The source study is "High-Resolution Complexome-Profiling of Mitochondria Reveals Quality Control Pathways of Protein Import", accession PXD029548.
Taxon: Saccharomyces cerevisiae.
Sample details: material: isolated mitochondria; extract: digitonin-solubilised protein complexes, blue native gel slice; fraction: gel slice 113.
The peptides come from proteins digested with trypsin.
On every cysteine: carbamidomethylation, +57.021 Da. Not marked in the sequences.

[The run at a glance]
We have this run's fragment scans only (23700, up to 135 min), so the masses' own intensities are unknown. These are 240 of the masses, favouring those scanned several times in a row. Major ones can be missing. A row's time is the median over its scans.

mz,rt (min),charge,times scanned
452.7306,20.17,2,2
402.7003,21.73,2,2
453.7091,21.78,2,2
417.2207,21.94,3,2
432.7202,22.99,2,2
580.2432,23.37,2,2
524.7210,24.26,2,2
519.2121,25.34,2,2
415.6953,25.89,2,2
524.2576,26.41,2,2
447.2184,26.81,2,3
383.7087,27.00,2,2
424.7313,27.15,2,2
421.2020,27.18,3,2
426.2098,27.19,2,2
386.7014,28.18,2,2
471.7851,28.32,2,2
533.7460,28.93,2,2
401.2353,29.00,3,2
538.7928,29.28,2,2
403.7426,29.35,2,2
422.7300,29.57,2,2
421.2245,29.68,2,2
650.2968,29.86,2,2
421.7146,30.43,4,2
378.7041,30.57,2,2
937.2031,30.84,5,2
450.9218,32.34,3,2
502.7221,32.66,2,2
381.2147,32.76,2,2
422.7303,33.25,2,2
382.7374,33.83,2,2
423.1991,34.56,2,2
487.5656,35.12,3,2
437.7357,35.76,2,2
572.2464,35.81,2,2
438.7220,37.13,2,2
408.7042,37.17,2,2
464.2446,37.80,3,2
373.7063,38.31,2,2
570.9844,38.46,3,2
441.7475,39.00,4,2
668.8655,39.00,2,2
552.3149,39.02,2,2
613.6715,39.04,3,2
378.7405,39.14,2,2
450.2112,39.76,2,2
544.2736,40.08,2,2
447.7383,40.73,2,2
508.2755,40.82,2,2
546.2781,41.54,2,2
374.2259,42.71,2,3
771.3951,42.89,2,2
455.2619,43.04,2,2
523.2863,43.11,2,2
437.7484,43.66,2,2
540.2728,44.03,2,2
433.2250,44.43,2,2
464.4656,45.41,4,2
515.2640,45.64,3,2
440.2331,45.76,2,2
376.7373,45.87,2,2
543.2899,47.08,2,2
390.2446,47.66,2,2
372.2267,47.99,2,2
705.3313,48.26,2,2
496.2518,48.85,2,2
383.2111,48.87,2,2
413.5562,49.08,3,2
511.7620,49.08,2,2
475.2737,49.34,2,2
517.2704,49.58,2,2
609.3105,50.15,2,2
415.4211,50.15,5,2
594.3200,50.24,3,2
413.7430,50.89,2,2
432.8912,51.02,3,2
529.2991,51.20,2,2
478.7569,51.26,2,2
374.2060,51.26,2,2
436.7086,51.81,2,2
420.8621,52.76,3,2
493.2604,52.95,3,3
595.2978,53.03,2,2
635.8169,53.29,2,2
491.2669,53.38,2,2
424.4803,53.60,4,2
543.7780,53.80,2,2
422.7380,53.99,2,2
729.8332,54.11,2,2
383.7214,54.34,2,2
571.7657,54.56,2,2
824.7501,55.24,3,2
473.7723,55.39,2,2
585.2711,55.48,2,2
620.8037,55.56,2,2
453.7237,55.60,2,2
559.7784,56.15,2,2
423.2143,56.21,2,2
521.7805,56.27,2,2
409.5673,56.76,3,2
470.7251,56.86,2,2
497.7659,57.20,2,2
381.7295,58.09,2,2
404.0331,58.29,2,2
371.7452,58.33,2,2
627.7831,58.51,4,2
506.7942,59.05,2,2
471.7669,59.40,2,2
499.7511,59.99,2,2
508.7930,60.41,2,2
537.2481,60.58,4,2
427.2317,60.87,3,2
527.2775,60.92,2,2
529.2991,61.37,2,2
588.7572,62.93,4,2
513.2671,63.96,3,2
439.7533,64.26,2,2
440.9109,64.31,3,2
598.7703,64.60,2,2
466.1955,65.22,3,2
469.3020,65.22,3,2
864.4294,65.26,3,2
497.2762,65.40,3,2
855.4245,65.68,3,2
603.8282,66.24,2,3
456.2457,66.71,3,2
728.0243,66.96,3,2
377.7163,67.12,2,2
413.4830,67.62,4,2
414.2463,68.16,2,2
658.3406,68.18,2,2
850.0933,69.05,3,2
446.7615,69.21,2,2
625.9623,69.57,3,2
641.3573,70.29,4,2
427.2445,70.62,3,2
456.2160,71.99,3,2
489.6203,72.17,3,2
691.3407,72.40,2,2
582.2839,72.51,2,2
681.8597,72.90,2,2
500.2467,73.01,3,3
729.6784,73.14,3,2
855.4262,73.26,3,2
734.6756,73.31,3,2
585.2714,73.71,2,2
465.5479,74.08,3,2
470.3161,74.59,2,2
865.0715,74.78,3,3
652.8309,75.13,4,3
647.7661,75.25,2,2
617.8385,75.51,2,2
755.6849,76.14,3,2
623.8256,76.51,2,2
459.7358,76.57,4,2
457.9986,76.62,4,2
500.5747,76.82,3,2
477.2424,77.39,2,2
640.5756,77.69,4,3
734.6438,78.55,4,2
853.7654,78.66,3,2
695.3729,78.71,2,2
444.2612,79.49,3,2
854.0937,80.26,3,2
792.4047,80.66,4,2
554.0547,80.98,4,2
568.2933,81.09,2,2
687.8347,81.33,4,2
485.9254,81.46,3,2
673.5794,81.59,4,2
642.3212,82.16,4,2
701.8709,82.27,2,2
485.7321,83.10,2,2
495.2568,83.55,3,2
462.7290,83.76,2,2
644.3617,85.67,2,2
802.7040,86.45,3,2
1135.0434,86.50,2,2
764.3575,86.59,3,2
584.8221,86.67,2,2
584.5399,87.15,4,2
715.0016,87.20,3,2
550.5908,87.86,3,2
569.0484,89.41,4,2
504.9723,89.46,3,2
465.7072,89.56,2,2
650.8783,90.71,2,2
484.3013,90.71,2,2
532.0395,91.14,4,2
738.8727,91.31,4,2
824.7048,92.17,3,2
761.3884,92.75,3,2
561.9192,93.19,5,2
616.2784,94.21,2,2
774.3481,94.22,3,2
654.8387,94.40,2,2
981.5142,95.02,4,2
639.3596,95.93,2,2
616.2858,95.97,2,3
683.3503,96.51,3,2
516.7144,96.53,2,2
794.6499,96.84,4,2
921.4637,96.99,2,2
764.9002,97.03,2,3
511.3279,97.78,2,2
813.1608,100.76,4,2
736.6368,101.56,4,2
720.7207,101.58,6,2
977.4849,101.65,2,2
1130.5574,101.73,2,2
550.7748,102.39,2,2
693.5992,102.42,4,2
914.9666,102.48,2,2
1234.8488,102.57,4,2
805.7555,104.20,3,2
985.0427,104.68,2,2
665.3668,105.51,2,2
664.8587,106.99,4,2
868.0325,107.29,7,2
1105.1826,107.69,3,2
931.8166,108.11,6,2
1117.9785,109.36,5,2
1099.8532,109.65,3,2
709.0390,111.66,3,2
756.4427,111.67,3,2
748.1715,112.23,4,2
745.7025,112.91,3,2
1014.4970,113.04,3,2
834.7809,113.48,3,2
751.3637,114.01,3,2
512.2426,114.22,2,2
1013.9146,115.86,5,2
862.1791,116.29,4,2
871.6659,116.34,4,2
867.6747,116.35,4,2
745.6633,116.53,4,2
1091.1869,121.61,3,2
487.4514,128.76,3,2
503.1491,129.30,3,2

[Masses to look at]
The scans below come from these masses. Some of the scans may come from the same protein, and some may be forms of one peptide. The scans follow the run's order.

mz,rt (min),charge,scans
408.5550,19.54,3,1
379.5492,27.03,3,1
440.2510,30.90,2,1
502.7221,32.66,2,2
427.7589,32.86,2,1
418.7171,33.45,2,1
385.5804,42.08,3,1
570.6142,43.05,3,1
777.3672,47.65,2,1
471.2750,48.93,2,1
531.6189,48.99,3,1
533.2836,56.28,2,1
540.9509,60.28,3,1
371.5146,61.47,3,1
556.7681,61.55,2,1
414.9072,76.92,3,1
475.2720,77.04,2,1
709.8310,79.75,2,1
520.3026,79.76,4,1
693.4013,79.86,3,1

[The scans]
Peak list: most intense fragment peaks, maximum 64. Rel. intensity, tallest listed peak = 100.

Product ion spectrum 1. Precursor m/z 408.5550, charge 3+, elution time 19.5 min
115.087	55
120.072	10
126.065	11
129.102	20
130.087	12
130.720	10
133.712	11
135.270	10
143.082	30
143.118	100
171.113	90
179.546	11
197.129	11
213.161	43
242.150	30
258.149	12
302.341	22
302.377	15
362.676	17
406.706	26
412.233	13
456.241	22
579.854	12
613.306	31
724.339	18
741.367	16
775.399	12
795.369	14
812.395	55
Assignments: [(115.087, "a2"), (129.102, "y1-18"), (130.087, "y1-17"), (143.082, "b2"), (143.118, "internal AV-28"), (171.113, "internal AV"), (242.150, "b3"), (258.149, "y2-17"), (362.676, "y6-17^2+"), (406.706, "y7^2+"), (412.233, "y3"), (456.241, "y8^2+"), (613.306, "y5"), (724.339, "y6-17"), (741.367, "y6"), (795.369, "y7-17"), (812.395, "y7")]
Peptide: AAVAVAQSNHQK
Probability: 0.99
Other possibilities: nothing close

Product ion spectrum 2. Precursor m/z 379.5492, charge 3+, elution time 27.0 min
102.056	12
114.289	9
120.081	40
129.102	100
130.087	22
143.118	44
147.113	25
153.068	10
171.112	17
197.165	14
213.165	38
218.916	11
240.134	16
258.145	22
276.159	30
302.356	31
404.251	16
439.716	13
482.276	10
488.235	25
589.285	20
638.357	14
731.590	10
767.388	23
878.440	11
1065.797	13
Assignments: [(102.056, "imm(E)"), (120.081, "imm(F)"), (129.102, "y1-18"), (130.087, "y1-17"), (147.113, "y1"), (258.145, "y2-18"), (276.159, "y2"), (404.251, "y3"), (439.716, "y7-17^2+"), (638.357, "y5"), (767.388, "y6"), (878.440, "y7-17")]
Peptide: KLQESFKEK
Probability: 0.99
Other possibilities: nothing close

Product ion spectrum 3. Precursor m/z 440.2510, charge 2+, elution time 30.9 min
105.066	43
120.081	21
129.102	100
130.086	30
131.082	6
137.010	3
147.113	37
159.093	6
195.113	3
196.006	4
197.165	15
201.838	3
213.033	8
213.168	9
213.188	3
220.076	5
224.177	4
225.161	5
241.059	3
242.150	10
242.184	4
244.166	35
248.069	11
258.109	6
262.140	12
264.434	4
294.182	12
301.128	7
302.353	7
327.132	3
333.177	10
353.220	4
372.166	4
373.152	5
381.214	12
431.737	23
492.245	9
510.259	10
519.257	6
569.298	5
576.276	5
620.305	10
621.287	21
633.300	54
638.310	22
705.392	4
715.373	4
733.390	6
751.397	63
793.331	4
Relative to scan 2, the neutral mass is about 257.14 Da lighter. Recurring here: scan 2's y1. Shifted by that mass: scan 2's y5 to 381.214 (y3 here), y6 to 510.259 (y4 here).
Assignments: [(120.081, "imm(F)"), (129.102, "y1-18"), (130.086, "y1-17"), (147.113, "y1"), (224.177, "b2-18"), (225.161, "b2-17"), (242.150, "internal LQ"), (242.184, "b2"), (258.109, "internal QE"), (294.182, "y2"), (353.220, "b3-17"), (381.214, "y3"), (431.737, "p-17^2+"), (492.245, "y4-18"), (510.259, "y4"), (569.298, "b5-17"), (620.305, "y5-18"), (621.287, "y5-17"), (638.310, "y5"), (705.392, "a6"), (715.373, "b6-18"), (733.390, "b6"), (751.397, "y6")]
Peptide: KLQESFK
Probability: 0.99
Other possibilities: nothing close
Further peaks fit a co-eluting peptide: SCGGWADK, 2+, precursor 440.69. Ions: b2 248.069, y2 262.140, y3 333.177, y4 519.257, y5 576.276, y6 633.300, y7 793.331

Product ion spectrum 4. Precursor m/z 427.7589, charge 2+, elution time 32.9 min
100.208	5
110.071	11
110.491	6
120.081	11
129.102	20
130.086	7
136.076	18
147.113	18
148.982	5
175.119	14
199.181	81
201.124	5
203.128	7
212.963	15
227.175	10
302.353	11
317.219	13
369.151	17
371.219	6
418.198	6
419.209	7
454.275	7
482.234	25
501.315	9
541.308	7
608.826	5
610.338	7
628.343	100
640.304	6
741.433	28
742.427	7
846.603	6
Assignments: [(110.071, "imm(H)"), (129.102, "y1-18"), (130.086, "y1-17"), (147.113, "y1"), (199.181, "a2"), (201.124, "internal LS"), (227.175, "b2"), (317.219, "y3"), (369.151, "internal SSHG"), (371.219, "y7^2+"), (454.275, "y4"), (541.308, "y5"), (610.338, "y6-18"), (628.343, "y6"), (741.433, "y7")]
Peptide: LLSSHGIK
Probability: 0.99
Other possibilities: nothing close

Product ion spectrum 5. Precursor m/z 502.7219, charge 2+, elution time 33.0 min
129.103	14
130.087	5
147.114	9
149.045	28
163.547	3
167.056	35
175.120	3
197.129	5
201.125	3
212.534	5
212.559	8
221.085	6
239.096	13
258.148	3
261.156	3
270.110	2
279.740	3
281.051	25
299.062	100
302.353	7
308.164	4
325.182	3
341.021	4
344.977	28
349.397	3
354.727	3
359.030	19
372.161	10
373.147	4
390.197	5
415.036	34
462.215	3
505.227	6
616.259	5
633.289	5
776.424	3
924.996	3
Assignments: [(129.103, "y1-18"), (130.087, "y1-17"), (147.114, "y1"), (197.129, "a2"), (258.148, "y2-18"), (308.164, "b3-64"), (372.161, "b3"), (390.197, "y3"), (505.227, "y4"), (616.259, "y5-17"), (633.289, "y5")]
Peptide: (-17.03)-QLM(+15.99)QDNEK
Probability: 0.90
Other possibilities: nothing close

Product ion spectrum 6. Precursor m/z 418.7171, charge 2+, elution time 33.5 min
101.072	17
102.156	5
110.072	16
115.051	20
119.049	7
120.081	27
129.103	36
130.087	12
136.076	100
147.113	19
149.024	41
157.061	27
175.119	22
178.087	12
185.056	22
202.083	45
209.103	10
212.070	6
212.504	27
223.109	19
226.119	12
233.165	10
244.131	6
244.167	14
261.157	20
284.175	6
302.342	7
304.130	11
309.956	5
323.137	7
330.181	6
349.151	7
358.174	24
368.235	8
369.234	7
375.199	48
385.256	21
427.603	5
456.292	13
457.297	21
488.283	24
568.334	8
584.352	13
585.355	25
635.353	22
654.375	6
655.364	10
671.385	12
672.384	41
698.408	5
Assignments: [(120.081, "imm(F)"), (129.103, "y1-18"), (130.087, "y1-17"), (147.113, "y1"), (185.056, "b2-17"), (202.083, "b2"), (244.131, "y2-17"), (261.157, "y2"), (349.151, "b3"), (358.174, "y3-17"), (375.199, "y3"), (488.283, "y4"), (635.353, "y5")]
Peptide: SNFINNK
Probability: 0.99
Other possibilities: nothing close

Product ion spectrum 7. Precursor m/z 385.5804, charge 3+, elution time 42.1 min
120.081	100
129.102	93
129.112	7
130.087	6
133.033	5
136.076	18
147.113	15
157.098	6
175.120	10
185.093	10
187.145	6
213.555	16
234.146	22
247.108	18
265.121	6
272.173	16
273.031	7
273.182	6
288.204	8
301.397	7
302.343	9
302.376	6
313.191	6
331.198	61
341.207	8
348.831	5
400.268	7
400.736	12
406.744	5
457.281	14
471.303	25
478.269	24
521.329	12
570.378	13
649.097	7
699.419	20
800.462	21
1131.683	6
Assignments: [(175.120, "y1"), (272.173, "y2"), (341.207, "y6-18^2+"), (400.268, "y3"), (400.736, "y7^2+"), (457.281, "y8^2+"), (471.303, "y4"), (521.329, "y9^2+"), (570.378, "y5"), (699.419, "y6"), (800.462, "y7")]
Peptide: LKITEVAKPR
Probability: 0.99
Other possibilities: nothing close

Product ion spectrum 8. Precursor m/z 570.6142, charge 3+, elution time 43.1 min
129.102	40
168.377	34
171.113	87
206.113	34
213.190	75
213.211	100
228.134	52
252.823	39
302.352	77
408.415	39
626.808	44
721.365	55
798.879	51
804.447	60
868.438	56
Assignments: [(171.113, "b2"), (228.134, "b3"), (626.808, "y11^2+"), (721.365, "y6"), (798.879, "y15^2+"), (868.438, "y7")]
Peptide: LGGETGAQQFSSPM(+15.99)KR
Probability: 0.90
Other possibilities: nothing close

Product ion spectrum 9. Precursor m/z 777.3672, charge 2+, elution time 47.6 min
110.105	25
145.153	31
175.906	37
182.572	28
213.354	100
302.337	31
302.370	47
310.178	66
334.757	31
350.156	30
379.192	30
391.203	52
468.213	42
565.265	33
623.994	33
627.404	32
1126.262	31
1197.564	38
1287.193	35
Assignments: [(391.203, "y3"), (565.265, "y5"), (1197.564, "y11")]
Peptide: LGGETGAQQFSSPM(+15.99)K
Probability: 0.60
Other possibilities: nothing close

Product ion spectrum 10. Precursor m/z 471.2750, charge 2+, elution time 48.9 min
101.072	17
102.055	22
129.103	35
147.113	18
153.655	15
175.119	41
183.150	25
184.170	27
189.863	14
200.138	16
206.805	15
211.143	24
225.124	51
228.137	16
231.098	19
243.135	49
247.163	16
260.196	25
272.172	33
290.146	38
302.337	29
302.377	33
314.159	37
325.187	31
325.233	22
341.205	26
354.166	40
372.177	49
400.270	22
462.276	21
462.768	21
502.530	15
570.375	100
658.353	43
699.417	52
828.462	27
Against scan 7, the neutral mass is about 213.18 Da lighter. The peaks in common include that scan's y1, y2, y3, y5 and y6.
Assignments: [(102.055, "imm(E)"), (175.119, "y1"), (200.138, "internal AK"), (225.124, "b2-18"), (231.098, "internal TE"), (243.135, "b2"), (272.172, "y2"), (341.205, "y6-18^2+"), (354.166, "b3-18"), (372.177, "b3"), (400.270, "y3"), (462.276, "p-18^2+"), (570.375, "y5"), (699.417, "y6")]
Peptide: (+27.99)-ITEVAKPR
Probability: 0.60
Other possibilities: IT(+27.99)EVAKPR (0.30)

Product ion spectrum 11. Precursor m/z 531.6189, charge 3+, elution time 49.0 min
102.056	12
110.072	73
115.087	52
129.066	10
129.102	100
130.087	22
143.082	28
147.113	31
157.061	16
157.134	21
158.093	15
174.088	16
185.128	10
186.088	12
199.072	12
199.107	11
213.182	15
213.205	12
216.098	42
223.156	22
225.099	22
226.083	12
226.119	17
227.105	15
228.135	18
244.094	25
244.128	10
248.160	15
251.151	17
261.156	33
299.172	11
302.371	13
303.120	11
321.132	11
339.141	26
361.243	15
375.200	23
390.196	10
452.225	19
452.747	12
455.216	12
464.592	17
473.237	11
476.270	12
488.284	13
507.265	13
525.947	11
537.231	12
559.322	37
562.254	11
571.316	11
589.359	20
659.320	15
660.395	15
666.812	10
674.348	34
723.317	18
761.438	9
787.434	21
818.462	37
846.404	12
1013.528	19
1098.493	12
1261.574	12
Assignments: [(102.056, "imm(E)"), (110.072, "imm(H)"), (129.102, "y1-18"), (130.087, "y1-17"), (147.113, "y1"), (174.088, "a2"), (244.128, "y2-17"), (261.156, "y2"), (299.172, "internal ALN"), (321.132, "b3-18"), (339.141, "b3"), (375.200, "y3"), (452.225, "b4"), (455.216, "internal PELD"), (464.592, "y12^3+"), (488.284, "y4"), (507.265, "y9^2+"), (525.947, "p-17^3+"), (559.322, "y5"), (571.316, "y10^2+"), (674.348, "y6"), (787.434, "y7"), (1013.528, "y9")]
Peptide: NSHIKPELDALNNK
Probability: 0.99
Other possibilities: nothing close
Further peaks fit a co-eluting peptide: NEGTALDITK, 2+, precursor 531.28. Ions: b2 244.094, y2 248.160, y3 361.243, y4 476.270, y5 589.359, y6 660.395, y7 761.438, y8 818.462

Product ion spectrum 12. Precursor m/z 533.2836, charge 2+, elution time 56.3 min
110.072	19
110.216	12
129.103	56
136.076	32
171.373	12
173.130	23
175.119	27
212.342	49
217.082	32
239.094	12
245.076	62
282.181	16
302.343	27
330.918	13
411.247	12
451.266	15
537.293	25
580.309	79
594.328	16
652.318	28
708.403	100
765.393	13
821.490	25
Assignments: [(136.076, "imm(Y)"), (175.119, "y1"), (217.082, "a2"), (245.076, "b2"), (411.247, "y6^2+"), (451.266, "y3"), (580.309, "y4"), (708.403, "y5"), (821.490, "y6")]
Peptide: DEIKEYLR
Probability: 0.99
Other possibilities: nothing close

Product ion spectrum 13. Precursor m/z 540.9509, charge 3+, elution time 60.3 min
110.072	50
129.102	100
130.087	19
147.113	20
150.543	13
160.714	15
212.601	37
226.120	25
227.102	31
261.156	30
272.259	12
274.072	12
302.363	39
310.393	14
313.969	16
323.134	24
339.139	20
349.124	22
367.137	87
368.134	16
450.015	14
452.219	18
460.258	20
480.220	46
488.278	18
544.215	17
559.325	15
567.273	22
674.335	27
Relative to scan 11, this peptide measures about 28.00 Da heavier. Recurring here: that scan's y1, y2, y4, y5 and y6. Shifted by that mass: that scan's b3 to 367.137, b4 to 480.220.
Assignments: [(110.072, "imm(H)"), (129.102, "y1-18"), (130.087, "y1-17"), (147.113, "y1"), (227.102, "internal PE"), (261.156, "y2"), (339.139, "a3"), (349.124, "b3-18"), (367.137, "b3"), (480.220, "b4"), (488.278, "y4"), (559.325, "y5"), (567.273, "b10^2+"), (674.335, "y6")]
Peptide: (+27.99)-NSHIKPELDALNNK
Probability: 0.85
Other possibilities: nothing close

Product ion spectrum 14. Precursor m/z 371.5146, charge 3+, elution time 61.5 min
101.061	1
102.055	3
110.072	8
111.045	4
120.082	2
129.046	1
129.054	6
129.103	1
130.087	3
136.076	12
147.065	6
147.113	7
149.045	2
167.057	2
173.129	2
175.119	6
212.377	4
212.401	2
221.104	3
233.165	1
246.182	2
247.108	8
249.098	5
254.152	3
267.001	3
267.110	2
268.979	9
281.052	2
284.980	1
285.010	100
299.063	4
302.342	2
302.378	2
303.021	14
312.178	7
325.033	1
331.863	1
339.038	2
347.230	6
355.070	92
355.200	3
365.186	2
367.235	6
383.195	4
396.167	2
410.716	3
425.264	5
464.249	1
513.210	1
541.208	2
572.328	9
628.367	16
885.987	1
Assignments: [(102.055, "imm(E)"), (110.072, "imm(H)"), (120.082, "imm(F)"), (136.076, "imm(Y)"), (175.119, "y1"), (247.108, "a2"), (312.178, "y2"), (355.200, "y5^2+"), (410.716, "y6-18^2+"), (425.264, "y3"), (513.210, "a4"), (541.208, "b4"), (572.328, "y4")]
Peptide: (-17.03)-QYEHFIHR
Probability: 0.99
Other possibilities: nothing close

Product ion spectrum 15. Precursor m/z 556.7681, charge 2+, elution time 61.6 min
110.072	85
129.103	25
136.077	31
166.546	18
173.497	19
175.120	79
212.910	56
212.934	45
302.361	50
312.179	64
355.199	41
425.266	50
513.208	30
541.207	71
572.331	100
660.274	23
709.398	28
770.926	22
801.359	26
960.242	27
The same neutral mass as scan 14, at another charge and at about the same time. The peaks in common include that scan's b4, y1, y2, y3, y4 and y5^2+.
Assignments: [(110.072, "imm(H)"), (136.077, "imm(Y)"), (175.120, "y1"), (312.179, "y2"), (355.199, "y5^2+"), (425.266, "y3"), (513.208, "a4"), (541.207, "b4"), (572.331, "y4"), (709.398, "y5"), (801.359, "b6")]
Peptide: (-17.03)-QYEHFIHR
Probability: 0.99
Other possibilities: nothing close

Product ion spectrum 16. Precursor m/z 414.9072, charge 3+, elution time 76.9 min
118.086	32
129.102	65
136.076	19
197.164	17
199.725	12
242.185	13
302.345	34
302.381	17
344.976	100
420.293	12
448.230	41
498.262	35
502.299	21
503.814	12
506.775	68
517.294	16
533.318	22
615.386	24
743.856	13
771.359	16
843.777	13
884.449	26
Assignments: [(118.086, "y1"), (242.185, "b2"), (498.262, "b8-17^2+"), (502.299, "y4"), (506.775, "b8^2+"), (615.386, "y5")]
Peptide: KLEEQLRDLV
Probability: 0.99
Other possibilities: nothing close

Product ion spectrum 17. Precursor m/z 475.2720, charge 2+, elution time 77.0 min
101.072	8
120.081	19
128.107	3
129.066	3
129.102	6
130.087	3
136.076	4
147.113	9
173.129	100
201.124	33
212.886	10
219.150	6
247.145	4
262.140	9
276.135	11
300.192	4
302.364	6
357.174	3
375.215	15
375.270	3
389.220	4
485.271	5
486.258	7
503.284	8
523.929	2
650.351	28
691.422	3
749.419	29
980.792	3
Assignments: [(101.072, "imm(Q)"), (120.081, "imm(F)"), (129.102, "y1-18"), (130.087, "y1-17"), (147.113, "y1"), (173.129, "a2"), (201.124, "b2"), (219.150, "internal VF-28"), (247.145, "internal VF"), (262.140, "y2"), (276.135, "internal FQ"), (300.192, "b3"), (357.174, "internal QLD"), (375.215, "y6^2+"), (389.220, "internal FQL"), (485.271, "y4-18"), (486.258, "y4-17"), (503.284, "y4"), (650.351, "y5"), (749.419, "y6")]
Peptide: SLVFQLDK
Probability: 0.99
Other possibilities: nothing close

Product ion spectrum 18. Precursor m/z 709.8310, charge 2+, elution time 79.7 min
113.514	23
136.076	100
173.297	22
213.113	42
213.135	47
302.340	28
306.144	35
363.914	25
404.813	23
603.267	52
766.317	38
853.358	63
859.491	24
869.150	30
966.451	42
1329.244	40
Assignments: [(136.076, "imm(Y)"), (306.144, "b3"), (603.267, "y6"), (766.317, "y7"), (853.358, "y8"), (966.451, "y9")]
Peptide: AAYFLSYGPCGGR
Probability: 0.90
Other possibilities: nothing close

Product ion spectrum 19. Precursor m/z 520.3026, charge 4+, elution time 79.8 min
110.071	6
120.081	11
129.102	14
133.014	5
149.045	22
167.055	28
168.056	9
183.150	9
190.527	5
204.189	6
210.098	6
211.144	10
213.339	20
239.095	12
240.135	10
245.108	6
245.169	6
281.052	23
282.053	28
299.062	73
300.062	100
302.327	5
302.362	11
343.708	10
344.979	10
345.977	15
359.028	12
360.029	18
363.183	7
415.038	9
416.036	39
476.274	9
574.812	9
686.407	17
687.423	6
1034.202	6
Assignments: [(110.071, "imm(H)"), (129.102, "y1-18"), (211.144, "b2-17"), (343.708, "y6^2+"), (363.183, "y3"), (476.274, "y4"), (574.812, "b12-18^2+"), (686.407, "y6")]
Peptide: KVTVIGGHSGETIIPIITDK
Probability: 0.60
Other possibilities: nothing close

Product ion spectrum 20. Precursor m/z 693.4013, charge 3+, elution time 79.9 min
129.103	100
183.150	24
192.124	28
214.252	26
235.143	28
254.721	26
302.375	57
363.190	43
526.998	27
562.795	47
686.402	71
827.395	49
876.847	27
Assignments: [(129.103, "y1-18"), (363.190, "y3"), (686.402, "y6")]
Peptide: KVTVIGGHSGETIIPIITDK
Probability: 0.60
Other possibilities: nothing close

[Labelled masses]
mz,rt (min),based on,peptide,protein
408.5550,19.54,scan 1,AAVAVAQSNHQK,EIS1
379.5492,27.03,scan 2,KLQESFKEK,OXA1
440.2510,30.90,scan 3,KLQESFK,OXA1
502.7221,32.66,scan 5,(-17.03)-QLM(+15.99)QDNEK,OXA1
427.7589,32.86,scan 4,LLSSHGIK,OXA1
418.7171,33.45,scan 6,SNFINNK,OXA1
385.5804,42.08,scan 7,LKITEVAKPR,OXA1
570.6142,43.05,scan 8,LGGETGAQQFSSPM(+15.99)KR,OXA1
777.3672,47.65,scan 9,LGGETGAQQFSSPM(+15.99)K (uncertain),"OXA1, if the peptide is right"
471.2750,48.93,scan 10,(+27.99)-ITEVAKPR (site uncertain),OXA1
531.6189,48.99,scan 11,NSHIKPELDALNNK,OXA1
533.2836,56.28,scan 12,DEIKEYLR,MTC3
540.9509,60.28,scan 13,(+27.99)-NSHIKPELDALNNK,OXA1
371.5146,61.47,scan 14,(-17.03)-QYEHFIHR,MDH3
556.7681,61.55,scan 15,(-17.03)-QYEHFIHR,MDH3
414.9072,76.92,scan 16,KLEEQLRDLV,MTC3
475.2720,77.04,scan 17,SLVFQLDK,MDH3
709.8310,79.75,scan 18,AAYFLSYGPCGGR,MTC3
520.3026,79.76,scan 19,KVTVIGGHSGETIIPIITDK (uncertain),"MDH3, if the peptide is right"
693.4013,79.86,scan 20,KVTVIGGHSGETIIPIITDK (uncertain),"MDH3, if the peptide is right"

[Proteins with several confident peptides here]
- Scans 2, 3, 4, 5, 6, 7, 8, 10, 11 and 13: 9 peptides of Mitochondrial inner membrane protein OXA1 (OXA1, P39952). These scans cover residues 157-170, 190-197, 263-278, 325-334, 367-383 and 395-401 of its 402 residues. Scan 9 may belong here too.
- Scans 12, 16 and 18: 3 peptides of Maintenance of telomere capping protein 3, mitochondrial (MTC3, P53077). These scans cover residues 41-48, 65-77 and 114-123 of its 123 residues.
- Scans 14, 15 and 17: 2 peptides of Malate dehydrogenase, peroxisomal (MDH3, P32419). These scans cover residues 200-215 of its 343 residues. Scans 19 and 20 may belong here too.